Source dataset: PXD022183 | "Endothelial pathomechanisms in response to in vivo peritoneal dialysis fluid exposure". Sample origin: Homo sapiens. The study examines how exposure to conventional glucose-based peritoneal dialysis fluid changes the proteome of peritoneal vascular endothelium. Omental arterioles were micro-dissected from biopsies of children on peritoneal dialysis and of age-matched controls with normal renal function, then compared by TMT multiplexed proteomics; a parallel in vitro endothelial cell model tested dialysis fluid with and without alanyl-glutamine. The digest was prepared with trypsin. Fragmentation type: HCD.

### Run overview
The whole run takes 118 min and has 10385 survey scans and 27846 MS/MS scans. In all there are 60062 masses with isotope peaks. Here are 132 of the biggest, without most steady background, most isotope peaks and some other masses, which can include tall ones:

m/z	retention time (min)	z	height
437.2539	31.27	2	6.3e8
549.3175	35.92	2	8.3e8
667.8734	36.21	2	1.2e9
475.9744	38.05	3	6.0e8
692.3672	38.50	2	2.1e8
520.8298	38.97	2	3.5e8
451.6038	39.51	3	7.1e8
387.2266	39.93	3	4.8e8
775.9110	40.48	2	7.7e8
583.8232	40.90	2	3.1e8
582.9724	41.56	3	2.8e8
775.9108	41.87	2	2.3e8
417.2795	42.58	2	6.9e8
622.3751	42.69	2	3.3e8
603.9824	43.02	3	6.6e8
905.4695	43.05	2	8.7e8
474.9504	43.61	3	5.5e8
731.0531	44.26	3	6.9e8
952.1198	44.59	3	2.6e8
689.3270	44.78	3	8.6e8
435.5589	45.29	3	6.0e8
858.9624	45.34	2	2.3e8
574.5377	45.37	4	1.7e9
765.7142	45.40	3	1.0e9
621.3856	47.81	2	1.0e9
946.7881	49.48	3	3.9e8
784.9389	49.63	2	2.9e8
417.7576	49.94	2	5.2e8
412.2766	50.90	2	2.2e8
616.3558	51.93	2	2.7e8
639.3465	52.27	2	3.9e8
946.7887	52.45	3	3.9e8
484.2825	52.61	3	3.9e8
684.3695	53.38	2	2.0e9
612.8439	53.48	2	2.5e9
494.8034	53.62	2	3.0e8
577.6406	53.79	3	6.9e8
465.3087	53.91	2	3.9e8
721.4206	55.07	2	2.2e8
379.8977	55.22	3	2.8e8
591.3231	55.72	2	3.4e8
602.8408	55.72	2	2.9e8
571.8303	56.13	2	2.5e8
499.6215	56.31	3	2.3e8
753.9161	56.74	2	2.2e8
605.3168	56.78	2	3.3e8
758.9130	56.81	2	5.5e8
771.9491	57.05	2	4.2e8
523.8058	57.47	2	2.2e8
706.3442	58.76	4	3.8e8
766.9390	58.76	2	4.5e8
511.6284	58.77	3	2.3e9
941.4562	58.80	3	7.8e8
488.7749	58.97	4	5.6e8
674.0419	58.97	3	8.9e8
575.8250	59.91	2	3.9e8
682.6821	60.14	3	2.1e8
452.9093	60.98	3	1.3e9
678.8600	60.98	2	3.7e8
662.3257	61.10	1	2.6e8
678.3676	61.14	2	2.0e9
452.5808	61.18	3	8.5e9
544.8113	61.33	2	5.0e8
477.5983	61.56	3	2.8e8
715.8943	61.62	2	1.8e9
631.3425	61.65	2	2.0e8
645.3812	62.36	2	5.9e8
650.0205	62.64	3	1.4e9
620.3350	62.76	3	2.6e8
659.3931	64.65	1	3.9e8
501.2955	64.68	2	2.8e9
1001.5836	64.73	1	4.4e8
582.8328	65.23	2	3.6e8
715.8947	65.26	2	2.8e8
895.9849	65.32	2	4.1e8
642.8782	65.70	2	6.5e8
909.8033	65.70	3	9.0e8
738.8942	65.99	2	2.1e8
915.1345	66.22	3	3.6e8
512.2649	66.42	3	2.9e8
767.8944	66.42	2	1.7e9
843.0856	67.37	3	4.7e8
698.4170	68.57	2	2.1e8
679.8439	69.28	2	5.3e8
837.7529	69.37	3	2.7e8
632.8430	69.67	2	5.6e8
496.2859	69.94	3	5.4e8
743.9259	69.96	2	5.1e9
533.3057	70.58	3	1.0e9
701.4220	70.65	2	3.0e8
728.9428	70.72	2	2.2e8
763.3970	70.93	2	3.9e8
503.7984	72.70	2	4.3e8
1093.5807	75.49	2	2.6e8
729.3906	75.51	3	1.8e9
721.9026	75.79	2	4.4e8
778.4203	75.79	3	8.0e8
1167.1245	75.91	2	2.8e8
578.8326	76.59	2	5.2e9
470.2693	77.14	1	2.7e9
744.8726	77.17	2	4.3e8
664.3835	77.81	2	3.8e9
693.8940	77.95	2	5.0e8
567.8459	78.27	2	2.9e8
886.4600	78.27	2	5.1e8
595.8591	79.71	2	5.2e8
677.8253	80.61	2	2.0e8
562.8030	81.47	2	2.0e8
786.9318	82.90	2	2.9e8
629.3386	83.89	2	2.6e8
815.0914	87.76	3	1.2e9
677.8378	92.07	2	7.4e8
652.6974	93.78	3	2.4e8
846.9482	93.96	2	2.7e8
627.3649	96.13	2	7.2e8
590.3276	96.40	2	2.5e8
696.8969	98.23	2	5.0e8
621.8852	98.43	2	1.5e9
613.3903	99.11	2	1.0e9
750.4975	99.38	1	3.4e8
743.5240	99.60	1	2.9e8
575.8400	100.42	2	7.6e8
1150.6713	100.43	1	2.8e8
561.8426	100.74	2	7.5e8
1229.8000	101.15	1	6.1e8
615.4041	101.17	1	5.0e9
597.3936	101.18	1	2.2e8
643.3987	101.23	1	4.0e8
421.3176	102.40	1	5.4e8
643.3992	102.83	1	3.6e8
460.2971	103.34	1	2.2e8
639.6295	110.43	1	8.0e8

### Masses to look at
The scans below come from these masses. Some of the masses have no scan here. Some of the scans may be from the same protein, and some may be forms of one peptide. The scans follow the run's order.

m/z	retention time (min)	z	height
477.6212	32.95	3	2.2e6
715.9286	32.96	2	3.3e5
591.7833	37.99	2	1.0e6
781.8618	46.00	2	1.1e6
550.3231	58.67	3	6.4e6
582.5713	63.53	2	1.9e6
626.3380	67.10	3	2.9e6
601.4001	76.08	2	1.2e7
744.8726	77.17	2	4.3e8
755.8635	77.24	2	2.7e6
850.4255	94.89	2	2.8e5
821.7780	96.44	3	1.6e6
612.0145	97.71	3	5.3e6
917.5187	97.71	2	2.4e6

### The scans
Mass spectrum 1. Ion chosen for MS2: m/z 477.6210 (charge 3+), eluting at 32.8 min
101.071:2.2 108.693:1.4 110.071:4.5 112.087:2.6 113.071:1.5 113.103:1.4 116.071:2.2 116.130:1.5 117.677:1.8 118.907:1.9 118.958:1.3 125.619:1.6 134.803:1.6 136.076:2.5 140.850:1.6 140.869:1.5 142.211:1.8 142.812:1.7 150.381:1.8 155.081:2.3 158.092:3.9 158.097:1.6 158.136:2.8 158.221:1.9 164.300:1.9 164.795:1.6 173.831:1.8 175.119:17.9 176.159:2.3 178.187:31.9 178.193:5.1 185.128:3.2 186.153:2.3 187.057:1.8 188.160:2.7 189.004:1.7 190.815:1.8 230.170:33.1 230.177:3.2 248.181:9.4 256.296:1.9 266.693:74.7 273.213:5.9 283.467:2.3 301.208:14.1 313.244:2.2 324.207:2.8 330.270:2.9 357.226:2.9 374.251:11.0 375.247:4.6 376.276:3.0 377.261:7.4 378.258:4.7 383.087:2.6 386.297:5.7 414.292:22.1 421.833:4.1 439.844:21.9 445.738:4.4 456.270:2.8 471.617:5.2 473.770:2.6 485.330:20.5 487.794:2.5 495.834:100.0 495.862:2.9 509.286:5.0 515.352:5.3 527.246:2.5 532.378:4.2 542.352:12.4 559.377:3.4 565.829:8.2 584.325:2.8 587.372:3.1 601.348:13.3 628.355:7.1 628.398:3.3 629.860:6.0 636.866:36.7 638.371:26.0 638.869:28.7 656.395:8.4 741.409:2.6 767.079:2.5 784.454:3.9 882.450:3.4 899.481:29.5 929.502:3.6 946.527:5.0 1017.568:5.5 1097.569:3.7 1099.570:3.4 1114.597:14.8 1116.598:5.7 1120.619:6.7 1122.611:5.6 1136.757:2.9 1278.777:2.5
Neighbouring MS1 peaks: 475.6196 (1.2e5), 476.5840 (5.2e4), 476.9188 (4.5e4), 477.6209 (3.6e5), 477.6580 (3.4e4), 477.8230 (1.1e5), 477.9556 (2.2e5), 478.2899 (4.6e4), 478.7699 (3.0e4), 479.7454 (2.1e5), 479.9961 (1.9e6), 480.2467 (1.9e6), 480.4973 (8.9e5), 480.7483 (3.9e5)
Labelled peaks: y1 +R = 175.12, y2 +K(+229.16) = 532.38, y2(2+) = 266.69, y3(2+) +D = 324.21, y6 +GNQ = 946.53, y6(2+) = 473.77, y7 +A = 1017.57, y7(2+) = 509.29, y8(2+) +L = 565.83, b1 +(+229.16)-A = 301.21, b2 +L = 414.29, b3 +A = 485.33, b4 +G = 542.35, b5 +N = 656.40, b6 +Q = 784.45, b7 +D = 899.48, y1-17 = 158.09, y2-17 = 515.35, y6-17 = 929.50, b7-17 = 882.45, a1 = 273.21, a2 = 386.30, a5 = 628.40, precursor-18(3+) = 471.62, QDK(+229.16) internal = 601.35, immonium Q = 101.07, immonium R-17 = 112.09, intact tag = 230.17
Shortlist: {"(+229.16)-ALAGNQDK(+229.16)R": "confident, 99%"}
Protein: Alpha-2-macroglobulin (A2M, P01023)

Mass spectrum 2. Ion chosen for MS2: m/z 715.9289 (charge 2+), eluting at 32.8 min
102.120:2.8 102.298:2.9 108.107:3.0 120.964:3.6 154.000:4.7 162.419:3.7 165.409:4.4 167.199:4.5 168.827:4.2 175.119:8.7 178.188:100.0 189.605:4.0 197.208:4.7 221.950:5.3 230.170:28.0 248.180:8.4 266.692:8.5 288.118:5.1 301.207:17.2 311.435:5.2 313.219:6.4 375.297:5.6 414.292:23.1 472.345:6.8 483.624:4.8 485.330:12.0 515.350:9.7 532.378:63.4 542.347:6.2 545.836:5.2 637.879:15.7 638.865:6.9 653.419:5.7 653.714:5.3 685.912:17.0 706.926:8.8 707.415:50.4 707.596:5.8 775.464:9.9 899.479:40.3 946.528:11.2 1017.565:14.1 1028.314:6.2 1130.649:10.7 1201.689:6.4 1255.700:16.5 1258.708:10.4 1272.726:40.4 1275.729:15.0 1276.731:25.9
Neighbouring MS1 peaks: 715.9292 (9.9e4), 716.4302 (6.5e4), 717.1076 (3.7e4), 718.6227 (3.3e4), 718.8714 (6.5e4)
The same neutral mass as scan 1, in a different charge state and at about the same time. Recurring here: that scan's b2, b3, b4, b7, y1, y2, y6 and y7.
Labelled peaks: y1 +R = 175.12, y2 +K(+229.16) = 532.38, y4 +QD = 775.46, y6 +GN = 946.53, y7 +A = 1017.57, y8 +L = 1130.65, b1 +(+229.16)-A = 301.21, b2 +L = 414.29, b3 +A = 485.33, b4 +G = 542.35, b7 +NQD = 899.48, y2-17 = 515.35, precursor-18(2+) = 706.93, precursor-17(2+) = 707.42, intact tag = 230.17
Shortlist: {"(+229.16)-ALAGNQDK(+229.16)R": "confident, 99%"}
Protein: Alpha-2-macroglobulin (A2M, P01023)

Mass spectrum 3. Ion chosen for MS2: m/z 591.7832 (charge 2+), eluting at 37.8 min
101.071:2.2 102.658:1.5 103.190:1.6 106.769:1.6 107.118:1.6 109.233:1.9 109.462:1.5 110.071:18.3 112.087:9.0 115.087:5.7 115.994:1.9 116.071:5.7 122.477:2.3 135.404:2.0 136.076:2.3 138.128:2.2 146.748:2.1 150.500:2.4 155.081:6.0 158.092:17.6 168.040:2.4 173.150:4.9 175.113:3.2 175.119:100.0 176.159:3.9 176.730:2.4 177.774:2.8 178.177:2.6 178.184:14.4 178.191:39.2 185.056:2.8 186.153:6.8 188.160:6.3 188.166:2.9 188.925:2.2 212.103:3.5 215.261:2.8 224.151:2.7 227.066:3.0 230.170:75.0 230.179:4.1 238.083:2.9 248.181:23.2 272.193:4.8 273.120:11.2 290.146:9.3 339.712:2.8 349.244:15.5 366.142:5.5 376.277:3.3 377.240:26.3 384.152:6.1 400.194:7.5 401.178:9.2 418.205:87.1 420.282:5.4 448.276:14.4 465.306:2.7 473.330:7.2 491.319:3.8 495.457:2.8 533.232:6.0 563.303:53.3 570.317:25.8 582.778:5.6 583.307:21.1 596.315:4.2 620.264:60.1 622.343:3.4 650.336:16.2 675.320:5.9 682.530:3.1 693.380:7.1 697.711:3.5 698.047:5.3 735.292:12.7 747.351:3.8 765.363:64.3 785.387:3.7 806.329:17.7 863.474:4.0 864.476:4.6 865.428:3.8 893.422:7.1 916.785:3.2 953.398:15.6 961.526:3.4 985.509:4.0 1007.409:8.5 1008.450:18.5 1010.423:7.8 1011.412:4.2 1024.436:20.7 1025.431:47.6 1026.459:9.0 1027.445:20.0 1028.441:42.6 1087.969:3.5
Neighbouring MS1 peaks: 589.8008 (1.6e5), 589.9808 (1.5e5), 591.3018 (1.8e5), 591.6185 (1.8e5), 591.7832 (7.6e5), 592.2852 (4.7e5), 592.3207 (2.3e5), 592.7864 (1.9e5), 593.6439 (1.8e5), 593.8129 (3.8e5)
Labelled peaks: y1 +R = 175.12, y2 +D = 290.15, y3 +Q = 418.21, y4 +D = 533.23, y5 +S = 620.26, y6 +D = 735.29, y7 +A = 806.33, b1 +(+229.16)-F = 377.24, b2 +A = 448.28, b3 +D = 563.30, b4 +S = 650.34, b5 +D = 765.36, b6 +Q = 893.42, b7 +D = 1008.45, y1-17 = 158.09, y2-17 = 273.12, y3-18 = 400.19, y3-17 = 401.18, b5-18 = 747.35, a1 = 349.24, a2 = 420.28, a4 = 622.34, a6 = 865.43, precursor-18(2+) = 582.78, immonium Q = 101.07, immonium R-17 = 112.09, intact tag = 230.17
Shortlist: {"(+229.16)-FADSDQDR": "confident, 99%"}
Protein: Caveolin-2 (CAV2, P51636)

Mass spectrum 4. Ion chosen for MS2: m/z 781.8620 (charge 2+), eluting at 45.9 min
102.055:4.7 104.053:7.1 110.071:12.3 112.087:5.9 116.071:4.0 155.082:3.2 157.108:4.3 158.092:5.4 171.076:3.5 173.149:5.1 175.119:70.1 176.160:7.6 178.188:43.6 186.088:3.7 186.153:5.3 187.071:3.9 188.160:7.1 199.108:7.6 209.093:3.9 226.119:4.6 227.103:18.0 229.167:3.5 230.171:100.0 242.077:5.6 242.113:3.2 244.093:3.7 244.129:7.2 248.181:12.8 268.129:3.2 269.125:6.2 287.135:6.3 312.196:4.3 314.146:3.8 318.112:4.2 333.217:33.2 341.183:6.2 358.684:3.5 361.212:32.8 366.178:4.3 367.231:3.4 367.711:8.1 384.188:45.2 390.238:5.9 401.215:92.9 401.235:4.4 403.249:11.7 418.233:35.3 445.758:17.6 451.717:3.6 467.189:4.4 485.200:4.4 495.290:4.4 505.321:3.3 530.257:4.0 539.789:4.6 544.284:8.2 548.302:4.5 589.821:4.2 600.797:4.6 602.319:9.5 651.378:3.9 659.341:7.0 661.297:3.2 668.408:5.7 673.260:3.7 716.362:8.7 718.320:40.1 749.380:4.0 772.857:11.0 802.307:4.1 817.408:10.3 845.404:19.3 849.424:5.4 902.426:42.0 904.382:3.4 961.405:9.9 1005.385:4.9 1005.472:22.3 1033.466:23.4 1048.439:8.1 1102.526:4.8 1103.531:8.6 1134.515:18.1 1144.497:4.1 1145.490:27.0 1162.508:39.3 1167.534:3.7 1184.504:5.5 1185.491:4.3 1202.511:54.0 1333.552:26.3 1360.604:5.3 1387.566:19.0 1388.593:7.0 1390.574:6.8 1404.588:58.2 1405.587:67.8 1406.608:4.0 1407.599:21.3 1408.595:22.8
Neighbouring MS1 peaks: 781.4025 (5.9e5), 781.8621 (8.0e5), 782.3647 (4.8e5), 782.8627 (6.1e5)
Labelled peaks: y1 +R = 175.12, y3 +PE = 401.22, y4 +E = 530.26, y5 +M = 661.30, y6 +G = 718.32, y8 +GE = 904.38, y9 +G = 961.41, y10 +S = 1048.44, y11 +P = 1145.49, y12 +G = 1202.51, b1 +(+229.16)-M = 361.21, b2 +G = 418.23, b4 +PS = 602.32, b5 +G = 659.34, b6 +G = 716.36, b7 +E = 845.40, b8 +G = 902.43, b9 +M = 1033.47, b10 +E = 1162.51, b12 +PE = 1388.59, y1-18 = 157.11, y1-17 = 158.09, y2-17 = 287.14, y3-17 = 384.19, y12-18 = 1184.50, y12-17 = 1185.49, b10-18 = 1144.50, a1 = 333.22, a2 = 390.24, a7 = 817.41, a9 = 1005.47, a10 = 1134.52, a12 = 1360.60, precursor-18(2+) = 772.86, GP internal = 155.08, GE internal = 187.07, EP-28 internal = 199.11, EP-18 internal = 209.09, EP internal = 227.10, GPS internal = 242.11, GGE internal = 244.09, EGM internal = 318.11, PSGGEG internal = 485.20, immonium E = 102.06, immonium M = 104.05, immonium R-17 = 112.09, intact tag = 230.17
Shortlist: {"(+229.16)-MGPSGGEGMEPER": "confident, 99%"}
Protein: LIM and SH3 domain protein 1 (LASP1, Q14847)

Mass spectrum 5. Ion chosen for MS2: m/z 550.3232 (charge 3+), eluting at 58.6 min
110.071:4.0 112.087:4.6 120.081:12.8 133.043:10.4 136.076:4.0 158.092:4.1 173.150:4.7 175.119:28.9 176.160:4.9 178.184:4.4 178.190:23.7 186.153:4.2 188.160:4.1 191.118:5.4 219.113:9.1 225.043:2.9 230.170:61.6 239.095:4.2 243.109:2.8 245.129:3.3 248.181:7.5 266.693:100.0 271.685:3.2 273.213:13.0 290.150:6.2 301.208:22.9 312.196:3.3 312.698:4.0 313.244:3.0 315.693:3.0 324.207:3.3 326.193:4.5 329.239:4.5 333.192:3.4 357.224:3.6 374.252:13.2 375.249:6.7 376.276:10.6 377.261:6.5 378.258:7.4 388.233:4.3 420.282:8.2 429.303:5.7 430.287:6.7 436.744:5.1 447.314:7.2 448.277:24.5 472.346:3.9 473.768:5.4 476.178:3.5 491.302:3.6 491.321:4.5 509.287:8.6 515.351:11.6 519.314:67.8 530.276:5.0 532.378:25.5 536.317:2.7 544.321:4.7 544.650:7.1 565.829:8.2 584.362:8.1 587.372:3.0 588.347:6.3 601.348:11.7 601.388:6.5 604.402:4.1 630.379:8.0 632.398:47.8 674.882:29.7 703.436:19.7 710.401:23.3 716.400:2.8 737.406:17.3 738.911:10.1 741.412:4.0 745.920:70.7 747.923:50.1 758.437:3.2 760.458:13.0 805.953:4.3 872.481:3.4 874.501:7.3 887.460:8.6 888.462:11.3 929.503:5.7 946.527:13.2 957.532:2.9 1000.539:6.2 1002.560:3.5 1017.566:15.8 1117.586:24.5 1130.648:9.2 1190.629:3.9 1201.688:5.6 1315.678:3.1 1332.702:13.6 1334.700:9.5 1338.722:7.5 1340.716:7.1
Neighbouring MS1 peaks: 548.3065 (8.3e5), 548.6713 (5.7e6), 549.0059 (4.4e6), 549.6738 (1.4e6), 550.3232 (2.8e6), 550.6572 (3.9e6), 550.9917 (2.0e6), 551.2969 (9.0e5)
Against scan 2, the neutral mass is about 218.10 Da heavier. Recurring here: that scan's b1, y1, y2, y6, y7 and y8. Shifted by that mass: scan 2's b2 to 632.40 (b4 here), b3 to 703.44 (b5 here), b4 to 760.46 (b6 here), b7 to 1117.59 (b9 here).
Labelled peaks: y1 +R = 175.12, y2 +K(+229.16) = 532.38, y2(2+) = 266.69, y3(2+) +D = 324.21, y4(2+) +Q = 388.23, y6 +GN = 946.53, y6(2+) = 473.77, y7 +A = 1017.57, y7(2+) = 509.29, y8 +L = 1130.65, y8(2+) = 565.83, y9 +A = 1201.69, y9(2+) = 601.35, y10(2+) +F = 674.88, b1 +(+229.16)-A = 301.21, b2 +F = 448.28, b3 +A = 519.31, b4 +L = 632.40, b5 +A = 703.44, b6 +G = 760.46, b7 +N = 874.50, b8 +Q = 1002.56, b9 +D = 1117.59, y1-17 = 158.09, y2-17 = 515.35, y3-17 = 630.38, y3-17(2+) = 315.69, y4-17 = 758.44, y5-17 = 872.48, y5-17(2+) = 436.74, y6-17 = 929.50, y7-17 = 1000.54, a1 = 273.21, a2 = 420.28, a3 = 491.32, a4 = 604.40, precursor-18(3+) = 544.32, precursor-17(3+) = 544.65, FA-28 internal = 191.12, FA internal = 219.11, NQ internal = 243.11, immonium R-17 = 112.09, immonium F = 120.08, intact tag = 230.17
Shortlist: {"(+229.16)-AFALAGNQDK(+229.16)R": "confident, 99%"}
Protein: Alpha-2-macroglobulin (A2M, P01023)

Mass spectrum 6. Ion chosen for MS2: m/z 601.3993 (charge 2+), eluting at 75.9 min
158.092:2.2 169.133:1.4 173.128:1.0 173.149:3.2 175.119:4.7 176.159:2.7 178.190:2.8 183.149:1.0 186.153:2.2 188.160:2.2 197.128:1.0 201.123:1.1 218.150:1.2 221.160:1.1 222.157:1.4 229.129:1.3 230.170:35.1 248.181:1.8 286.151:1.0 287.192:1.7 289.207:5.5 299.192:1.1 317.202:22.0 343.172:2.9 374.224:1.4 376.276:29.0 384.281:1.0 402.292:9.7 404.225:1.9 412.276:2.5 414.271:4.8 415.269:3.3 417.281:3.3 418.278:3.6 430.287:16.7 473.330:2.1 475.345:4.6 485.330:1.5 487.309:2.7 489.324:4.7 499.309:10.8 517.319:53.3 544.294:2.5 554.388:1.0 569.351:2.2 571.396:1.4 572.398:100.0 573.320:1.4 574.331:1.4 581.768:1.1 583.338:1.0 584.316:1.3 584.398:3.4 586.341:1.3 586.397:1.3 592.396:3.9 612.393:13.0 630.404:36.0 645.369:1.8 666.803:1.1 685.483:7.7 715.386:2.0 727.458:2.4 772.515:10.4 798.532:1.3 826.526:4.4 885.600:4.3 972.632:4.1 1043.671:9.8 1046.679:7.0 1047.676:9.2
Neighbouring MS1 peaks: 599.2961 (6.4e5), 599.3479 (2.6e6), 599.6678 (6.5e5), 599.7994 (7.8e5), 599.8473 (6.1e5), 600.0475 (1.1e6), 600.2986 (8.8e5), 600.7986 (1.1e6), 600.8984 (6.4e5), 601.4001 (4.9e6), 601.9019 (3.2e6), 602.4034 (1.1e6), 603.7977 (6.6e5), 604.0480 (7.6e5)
Labelled peaks: y1 +K(+229.16) = 376.28, y2 +V = 475.35, y3 +P = 572.40, y4 +I = 685.48, y5 +S = 772.52, y6 +I = 885.60, b1 +(+229.16)-S = 317.20, b2 +I = 430.29, b3 +S = 517.32, b4 +I = 630.40, b5 +P = 727.46, b6 +V = 826.53, y3-18 = 554.39, b2-18 = 412.28, b3-18 = 499.31, b4-18 = 612.39, a1 = 289.21, a2 = 402.29, a3 = 489.32, a6 = 798.53, precursor-18(2+) = 592.40, PV-28 internal = 169.13, IS-28 internal = 173.13, PV internal = 197.13, IS internal = 201.12, intact tag = 230.17
Shortlist: {"(+229.16)-SISIPVK(+229.16)": "confident, 98%"}
Protein: Alpha-2-macroglobulin (A2M, P01023) (or a close relative)

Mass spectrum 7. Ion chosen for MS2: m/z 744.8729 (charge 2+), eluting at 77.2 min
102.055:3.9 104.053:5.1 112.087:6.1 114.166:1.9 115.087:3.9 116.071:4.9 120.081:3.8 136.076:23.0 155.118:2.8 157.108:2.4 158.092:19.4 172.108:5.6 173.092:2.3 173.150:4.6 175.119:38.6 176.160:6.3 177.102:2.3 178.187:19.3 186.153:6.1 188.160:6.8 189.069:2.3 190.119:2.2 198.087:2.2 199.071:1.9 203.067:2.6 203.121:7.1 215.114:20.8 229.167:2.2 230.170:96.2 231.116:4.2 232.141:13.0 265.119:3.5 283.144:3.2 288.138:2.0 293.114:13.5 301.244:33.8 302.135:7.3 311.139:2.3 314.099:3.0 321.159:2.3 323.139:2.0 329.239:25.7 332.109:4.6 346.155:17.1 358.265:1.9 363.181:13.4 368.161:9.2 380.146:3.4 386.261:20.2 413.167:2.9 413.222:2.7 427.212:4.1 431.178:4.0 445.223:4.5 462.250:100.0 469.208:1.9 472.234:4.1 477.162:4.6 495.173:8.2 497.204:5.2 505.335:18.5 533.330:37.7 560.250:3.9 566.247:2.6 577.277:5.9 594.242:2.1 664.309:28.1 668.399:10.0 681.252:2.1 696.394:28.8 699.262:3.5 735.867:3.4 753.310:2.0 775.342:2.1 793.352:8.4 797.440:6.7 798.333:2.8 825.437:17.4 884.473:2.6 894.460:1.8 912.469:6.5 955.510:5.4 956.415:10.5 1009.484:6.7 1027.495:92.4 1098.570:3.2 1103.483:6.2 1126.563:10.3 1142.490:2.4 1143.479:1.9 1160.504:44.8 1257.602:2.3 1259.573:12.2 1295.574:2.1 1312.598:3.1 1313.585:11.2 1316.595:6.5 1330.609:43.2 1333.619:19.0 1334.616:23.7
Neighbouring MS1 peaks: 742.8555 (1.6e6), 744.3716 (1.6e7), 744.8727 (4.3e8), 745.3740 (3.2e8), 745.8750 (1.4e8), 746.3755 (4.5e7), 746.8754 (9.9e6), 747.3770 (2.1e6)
Labelled peaks: y1 +R = 175.12, y2 +G = 232.14, y3 +M = 363.18, y4 +V = 462.25, y5 +D = 577.28, y6 +S = 664.31, y7 +E = 793.35, y8 +Y = 956.42, y9 +F = 1103.48, y10 +G = 1160.50, b1 +(+229.16)-V = 329.24, b2 +G = 386.26, b3 +F = 533.33, b4 +Y = 696.39, b5 +E = 825.44, b6 +S = 912.47, b7 +D = 1027.50, b8 +V = 1126.56, b9 +M = 1257.60, y1-18 = 157.11, y1-17 = 158.09, y2-17 = 215.11, y3-17 = 346.16, y4-17 = 445.22, y5-17 = 560.25, y7-18 = 775.34, y10-18 = 1142.49, y10-17 = 1143.48, b6-18 = 894.46, b7-18 = 1009.48, a1 = 301.24, a2 = 358.27, a3 = 505.34, a4 = 668.40, a5 = 797.44, a6 = 884.47, a8 = 1098.57, precursor-18(2+) = 735.87, MG internal = 189.07, SD internal = 203.07, VM-28 internal = 203.12, VM internal = 231.12, YE-28 internal = 265.12, FY-28 internal = 283.14, VMG internal = 288.14, YE internal = 293.11, SDV internal = 302.14, FY internal = 311.14, ESD-18 internal = 314.10, ESD internal = 332.11, GFY internal = 368.16, YES internal = 380.15, ESDV internal = 431.18, YESD internal = 495.17, GFYE internal = 497.20, immonium E = 102.06, immonium M = 104.05, immonium R-17 = 112.09, immonium F = 120.08, immonium Y = 136.08, intact tag = 230.17
Shortlist: {"(+229.16)-VGFYESDVMGR": "confident, 99%"}
Protein: Alpha-2-macroglobulin (A2M, P01023)

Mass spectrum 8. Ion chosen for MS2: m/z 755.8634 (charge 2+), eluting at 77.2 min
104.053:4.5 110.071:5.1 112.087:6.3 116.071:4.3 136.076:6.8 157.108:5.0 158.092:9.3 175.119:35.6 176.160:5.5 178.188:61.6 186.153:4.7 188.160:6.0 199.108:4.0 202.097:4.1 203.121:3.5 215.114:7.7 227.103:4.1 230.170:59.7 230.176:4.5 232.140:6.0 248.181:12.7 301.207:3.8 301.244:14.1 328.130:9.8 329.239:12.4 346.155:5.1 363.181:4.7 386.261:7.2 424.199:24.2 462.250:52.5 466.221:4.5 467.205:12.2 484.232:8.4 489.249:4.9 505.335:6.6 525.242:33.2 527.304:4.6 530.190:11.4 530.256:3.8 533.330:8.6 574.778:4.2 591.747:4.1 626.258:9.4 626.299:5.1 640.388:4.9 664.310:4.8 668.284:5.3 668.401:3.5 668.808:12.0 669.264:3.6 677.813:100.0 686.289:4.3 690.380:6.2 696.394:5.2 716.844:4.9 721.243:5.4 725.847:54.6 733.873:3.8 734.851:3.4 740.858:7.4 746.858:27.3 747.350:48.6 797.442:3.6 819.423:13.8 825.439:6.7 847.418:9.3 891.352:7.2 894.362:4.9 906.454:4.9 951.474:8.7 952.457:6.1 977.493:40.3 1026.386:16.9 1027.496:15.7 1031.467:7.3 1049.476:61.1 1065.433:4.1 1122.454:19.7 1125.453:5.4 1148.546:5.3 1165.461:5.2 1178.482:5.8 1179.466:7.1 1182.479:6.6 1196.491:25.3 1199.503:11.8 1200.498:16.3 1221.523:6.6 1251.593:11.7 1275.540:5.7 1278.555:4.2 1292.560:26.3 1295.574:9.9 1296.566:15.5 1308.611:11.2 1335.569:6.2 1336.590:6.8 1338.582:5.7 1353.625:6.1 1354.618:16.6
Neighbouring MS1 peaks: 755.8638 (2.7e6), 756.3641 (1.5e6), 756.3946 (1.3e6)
Compared with scan 7, the neutral mass is about 21.98 Da heavier. Shared peaks include that scan's b2, b3, b4, y1, y2, y3, y4 and y6. Shifted by that mass: scan 7's b5 to 847.42, b7 to 1049.48, b8 to 1148.55, y10 to 1182.48.
Labelled peaks: y1 +R = 175.12, y2 +G = 232.14, y3 +M = 363.18, y4 +V = 462.25, y6 +SD = 664.31, y10 = 1182.48, y10(2+) = 591.75, b1 +(+229.16)-V = 329.24, b2 +G = 386.26, b3 +F = 533.33, b4 +Y = 696.39, b5 +E(+21.98) = 847.42, b7 +SD = 1049.48, b8 +V = 1148.55, y1-18 = 157.11, y1-17 = 158.09, y2-17 = 215.11, y3-17 = 346.16, y10-17 = 1165.46, b7-18 = 1031.47, a1 = 301.24, a3 = 505.34, a4 = 668.40, a5 = 819.42, precursor-18(2+) = 746.86, precursor-17(2+) = 747.35, immonium M = 104.05, immonium R-17 = 112.09, immonium Y = 136.08, intact tag = 230.17
Shortlist: {"(+229.16)-VGFYESDVMGR, carrying a sodium ion in place of a proton (+21.982 Da) at an undetermined site": "probable, 90%"}
Protein: Alpha-2-macroglobulin (A2M, P01023)

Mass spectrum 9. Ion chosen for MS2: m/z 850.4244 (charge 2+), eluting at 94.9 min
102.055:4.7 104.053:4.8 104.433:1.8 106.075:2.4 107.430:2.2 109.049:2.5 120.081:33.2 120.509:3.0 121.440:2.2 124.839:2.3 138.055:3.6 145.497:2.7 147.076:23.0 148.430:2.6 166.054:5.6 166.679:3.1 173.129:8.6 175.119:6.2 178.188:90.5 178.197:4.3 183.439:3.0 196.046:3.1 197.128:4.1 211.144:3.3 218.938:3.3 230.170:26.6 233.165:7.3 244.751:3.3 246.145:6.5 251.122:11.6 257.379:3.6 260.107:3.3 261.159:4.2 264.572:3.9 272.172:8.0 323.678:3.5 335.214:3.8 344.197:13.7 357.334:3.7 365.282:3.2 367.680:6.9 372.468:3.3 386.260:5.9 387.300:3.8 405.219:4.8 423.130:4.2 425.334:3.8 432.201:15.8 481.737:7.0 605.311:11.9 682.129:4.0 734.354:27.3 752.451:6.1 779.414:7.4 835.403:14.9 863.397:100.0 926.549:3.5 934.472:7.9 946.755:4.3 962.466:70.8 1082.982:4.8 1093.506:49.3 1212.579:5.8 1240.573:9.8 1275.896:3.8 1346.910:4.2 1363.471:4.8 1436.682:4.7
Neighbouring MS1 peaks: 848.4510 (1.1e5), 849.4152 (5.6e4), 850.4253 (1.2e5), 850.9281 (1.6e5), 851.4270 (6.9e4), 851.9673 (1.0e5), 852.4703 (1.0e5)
Labelled peaks: y1 +Q = 147.08, y2 +V = 246.15, b4 = 605.31, b5 +E = 734.35, b6 +E = 863.40, b7 +V = 962.47, b8 +M = 1093.51, b9 +F = 1240.57, a6 = 835.40, a7 = 934.47, a9 = 1212.58, FL-28 internal = 233.17, FL internal = 261.16, immonium E = 102.06, immonium M = 104.05, immonium F = 120.08, intact tag = 230.17
Shortlist: {"(+229.16)-SSSNEEVMFLTVQ": "confident, 99%"}
Protein: Alpha-2-macroglobulin (A2M, P01023)

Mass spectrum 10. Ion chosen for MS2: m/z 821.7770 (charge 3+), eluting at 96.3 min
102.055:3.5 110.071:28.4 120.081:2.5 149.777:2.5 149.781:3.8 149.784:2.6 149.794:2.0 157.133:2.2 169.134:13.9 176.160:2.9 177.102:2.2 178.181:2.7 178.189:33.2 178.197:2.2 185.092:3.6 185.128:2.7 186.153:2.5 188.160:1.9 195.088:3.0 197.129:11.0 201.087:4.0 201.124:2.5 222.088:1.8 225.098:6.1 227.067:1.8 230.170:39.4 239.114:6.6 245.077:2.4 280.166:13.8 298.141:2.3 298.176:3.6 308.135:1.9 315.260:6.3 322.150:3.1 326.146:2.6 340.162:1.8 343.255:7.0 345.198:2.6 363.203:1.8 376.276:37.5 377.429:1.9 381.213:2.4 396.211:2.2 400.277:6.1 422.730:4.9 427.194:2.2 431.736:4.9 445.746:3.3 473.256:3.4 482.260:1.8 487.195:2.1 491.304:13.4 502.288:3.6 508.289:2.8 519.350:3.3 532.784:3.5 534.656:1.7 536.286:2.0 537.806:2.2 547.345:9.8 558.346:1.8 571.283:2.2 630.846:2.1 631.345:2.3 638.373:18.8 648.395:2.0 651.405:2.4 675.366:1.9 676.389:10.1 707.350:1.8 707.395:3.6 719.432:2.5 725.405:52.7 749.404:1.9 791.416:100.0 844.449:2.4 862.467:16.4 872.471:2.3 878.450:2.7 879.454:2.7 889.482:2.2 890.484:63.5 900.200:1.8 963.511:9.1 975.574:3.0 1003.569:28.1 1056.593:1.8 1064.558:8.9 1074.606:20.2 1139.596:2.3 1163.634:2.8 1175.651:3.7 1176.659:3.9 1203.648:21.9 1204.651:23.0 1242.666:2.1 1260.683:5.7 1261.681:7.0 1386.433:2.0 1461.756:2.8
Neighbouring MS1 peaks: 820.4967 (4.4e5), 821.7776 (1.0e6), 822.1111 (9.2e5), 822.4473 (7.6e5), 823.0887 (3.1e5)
Labelled peaks: y1 +K(+229.16) = 376.28, y2 +D = 491.30, y3 +F = 638.37, y4 +S = 725.41, y4(2+) = 363.20, y5 +H = 862.47, y5(2+) = 431.74, y6 +T = 963.51, y6(2+) = 482.26, y7 +T = 1064.56, y7(2+) = 532.78, y8 +V = 1163.63, y9 +P = 1260.68, y9(2+) = 630.85, b1 +(+229.16)-L = 343.26, b2 +G = 400.28, b3 +F = 547.35, b4 +E = 676.39, b5 +D = 791.42, b6 +V = 890.48, b7 +I = 1003.57, b8 +A = 1074.61, b9 +E = 1203.65, y4-18 = 707.40, y5-18 = 844.45, y5-18(2+) = 422.73, y6-18(2+) = 473.26, y9-18 = 1242.67, b6-18 = 872.47, b8-18 = 1056.59, a1 = 315.26, a3 = 519.35, a4 = 648.40, a7 = 975.57, a9 = 1175.65, IA-28 internal = 157.13, PV-28 internal = 169.13, IA internal = 185.13, PV internal = 197.13, AE internal = 201.09, VT internal = 201.12, HS internal = 225.10, ED-18 internal = 227.07, TH internal = 239.11, ED internal = 245.08, PVT-18 internal = 280.17, AEP internal = 298.14, PVT internal = 298.18, THS-18 internal = 308.14, TTH-18 internal = 322.15, THS internal = 326.15, TTH internal = 340.16, TTHS internal = 427.19, HSFD internal = 487.20, PVTTH internal = 536.29, immonium E = 102.06, immonium H = 110.07, immonium F = 120.08, intact tag = 230.17, y9(2+)+i = 631.35, a9+i = 1176.66, b9+i = 1204.65, y9+i = 1261.68
Shortlist: {"(+229.16)-LGFEDVIAEPVTTHSFDK(+229.16)": "confident, 99%"}
Protein: Caveolin-2 (CAV2, P51636)

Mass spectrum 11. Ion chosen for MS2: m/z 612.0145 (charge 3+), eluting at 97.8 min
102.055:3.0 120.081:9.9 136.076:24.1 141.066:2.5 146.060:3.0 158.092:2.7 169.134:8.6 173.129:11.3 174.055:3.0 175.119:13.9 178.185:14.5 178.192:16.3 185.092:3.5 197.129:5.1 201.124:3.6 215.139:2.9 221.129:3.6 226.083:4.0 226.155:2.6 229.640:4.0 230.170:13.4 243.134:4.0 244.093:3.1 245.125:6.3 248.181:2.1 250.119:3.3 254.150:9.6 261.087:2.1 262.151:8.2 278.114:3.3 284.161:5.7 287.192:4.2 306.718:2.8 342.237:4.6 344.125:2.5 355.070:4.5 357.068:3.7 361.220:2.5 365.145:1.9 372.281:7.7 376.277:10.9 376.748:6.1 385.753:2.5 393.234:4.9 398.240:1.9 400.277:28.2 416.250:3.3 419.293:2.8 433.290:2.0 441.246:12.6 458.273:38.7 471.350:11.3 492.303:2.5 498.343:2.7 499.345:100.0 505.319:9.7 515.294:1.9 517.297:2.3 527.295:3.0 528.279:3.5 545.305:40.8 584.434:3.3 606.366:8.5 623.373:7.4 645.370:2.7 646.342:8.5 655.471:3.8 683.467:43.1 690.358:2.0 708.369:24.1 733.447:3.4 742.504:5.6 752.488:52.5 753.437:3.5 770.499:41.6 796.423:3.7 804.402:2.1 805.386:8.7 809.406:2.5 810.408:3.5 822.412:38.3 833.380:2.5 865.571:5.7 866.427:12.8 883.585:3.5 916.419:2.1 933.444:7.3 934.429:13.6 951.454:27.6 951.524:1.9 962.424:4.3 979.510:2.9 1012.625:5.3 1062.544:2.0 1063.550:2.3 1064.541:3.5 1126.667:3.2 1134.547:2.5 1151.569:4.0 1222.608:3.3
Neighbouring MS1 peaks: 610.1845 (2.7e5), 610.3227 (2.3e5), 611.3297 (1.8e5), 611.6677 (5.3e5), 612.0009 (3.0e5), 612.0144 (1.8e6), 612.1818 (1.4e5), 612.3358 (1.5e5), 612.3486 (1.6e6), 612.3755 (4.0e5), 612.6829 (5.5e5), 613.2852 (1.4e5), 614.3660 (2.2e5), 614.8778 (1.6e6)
Labelled peaks: y1 +R = 175.12, y2 +S = 262.15, y3 +V = 361.22, y4 +P = 458.27, y4(2+) = 229.64, y5 +S = 545.31, y6 +Y = 708.37, y7 +N = 822.41, y8 +E = 951.45, y9 +L = 1064.54, y10 +S = 1151.57, y11 +A = 1222.61, b1 +(+229.16)-G = 287.19, b2 +L = 400.28, b3 +V = 499.35, b5 +IA = 683.47, b6 +S = 770.50, b7 +L = 883.59, b8 +E = 1012.63, b9 +N = 1126.67, y1-17 = 158.09, y2-17 = 245.13, y4-17 = 441.25, y4-17(2+) = 221.13, y5-18 = 527.30, y5-17 = 528.28, y6-18 = 690.36, y7-18 = 804.40, y7-17 = 805.39, y8-18 = 933.44, y8-17 = 934.43, y10-17 = 1134.55, b6-18 = 752.49, b7-18 = 865.57, a2 = 372.28, a3 = 471.35, a5 = 655.47, a6 = 742.50, PV-28 internal = 169.13, SL-28 internal = 173.13, SP internal = 185.09, PV internal = 197.13, SL internal = 201.12, LE-28 internal = 215.14, EN-18 internal = 226.08, LE internal = 243.13, EN internal = 244.09, NY-28 internal = 250.12, NY internal = 278.11, SPV internal = 284.16, NYS internal = 365.15, immonium E = 102.06, immonium Y = 136.08, intact tag = 230.17
Shortlist: {"(+229.16)-GLVIASLENYSPVSR": "confident, 99%"}
Protein: Cytochrome b-c1 complex subunit 2, mitochondrial (UQCRC2, P22695)

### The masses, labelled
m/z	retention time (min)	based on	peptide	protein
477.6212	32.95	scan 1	(+229.16)-ALAGNQDK(+229.16)R	A2M
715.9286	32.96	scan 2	(+229.16)-ALAGNQDK(+229.16)R	A2M
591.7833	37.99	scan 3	(+229.16)-FADSDQDR	CAV2
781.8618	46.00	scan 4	(+229.16)-MGPSGGEGMEPER	LASP1
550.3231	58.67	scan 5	(+229.16)-AFALAGNQDK(+229.16)R	A2M
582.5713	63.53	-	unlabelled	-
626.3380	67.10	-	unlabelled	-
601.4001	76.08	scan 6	(+229.16)-SISIPVK(+229.16)	A2M (or a close relative)
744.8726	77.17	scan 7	(+229.16)-VGFYESDVMGR	A2M
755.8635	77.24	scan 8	(+229.16)-VGFYESDVMGR with a sodium ion in place of a proton (+21.982 Da); the site is not settled	A2M
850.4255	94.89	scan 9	(+229.16)-SSSNEEVMFLTVQ	A2M
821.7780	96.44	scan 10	(+229.16)-LGFEDVIAEPVTTHSFDK(+229.16)	CAV2
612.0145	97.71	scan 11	(+229.16)-GLVIASLENYSPVSR	UQCRC2
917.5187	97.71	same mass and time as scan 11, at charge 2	(+229.16)-GLVIASLENYSPVSR	UQCRC2

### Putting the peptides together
- Scans 1, 2, 5, 6, 7, 8 and 9: 5 peptides of Alpha-2-macroglobulin (A2M, P01023). These scans cover residues 94-106, 525-531, 705-715 and 1153-1163 of its 1474 residues. 1 of the peptides could also come from a close relative.
- Scans 3 and 10: 2 peptides of Caveolin-2 (CAV2, P51636). These scans cover residues 33-40 and 51-68 of its 162 residues.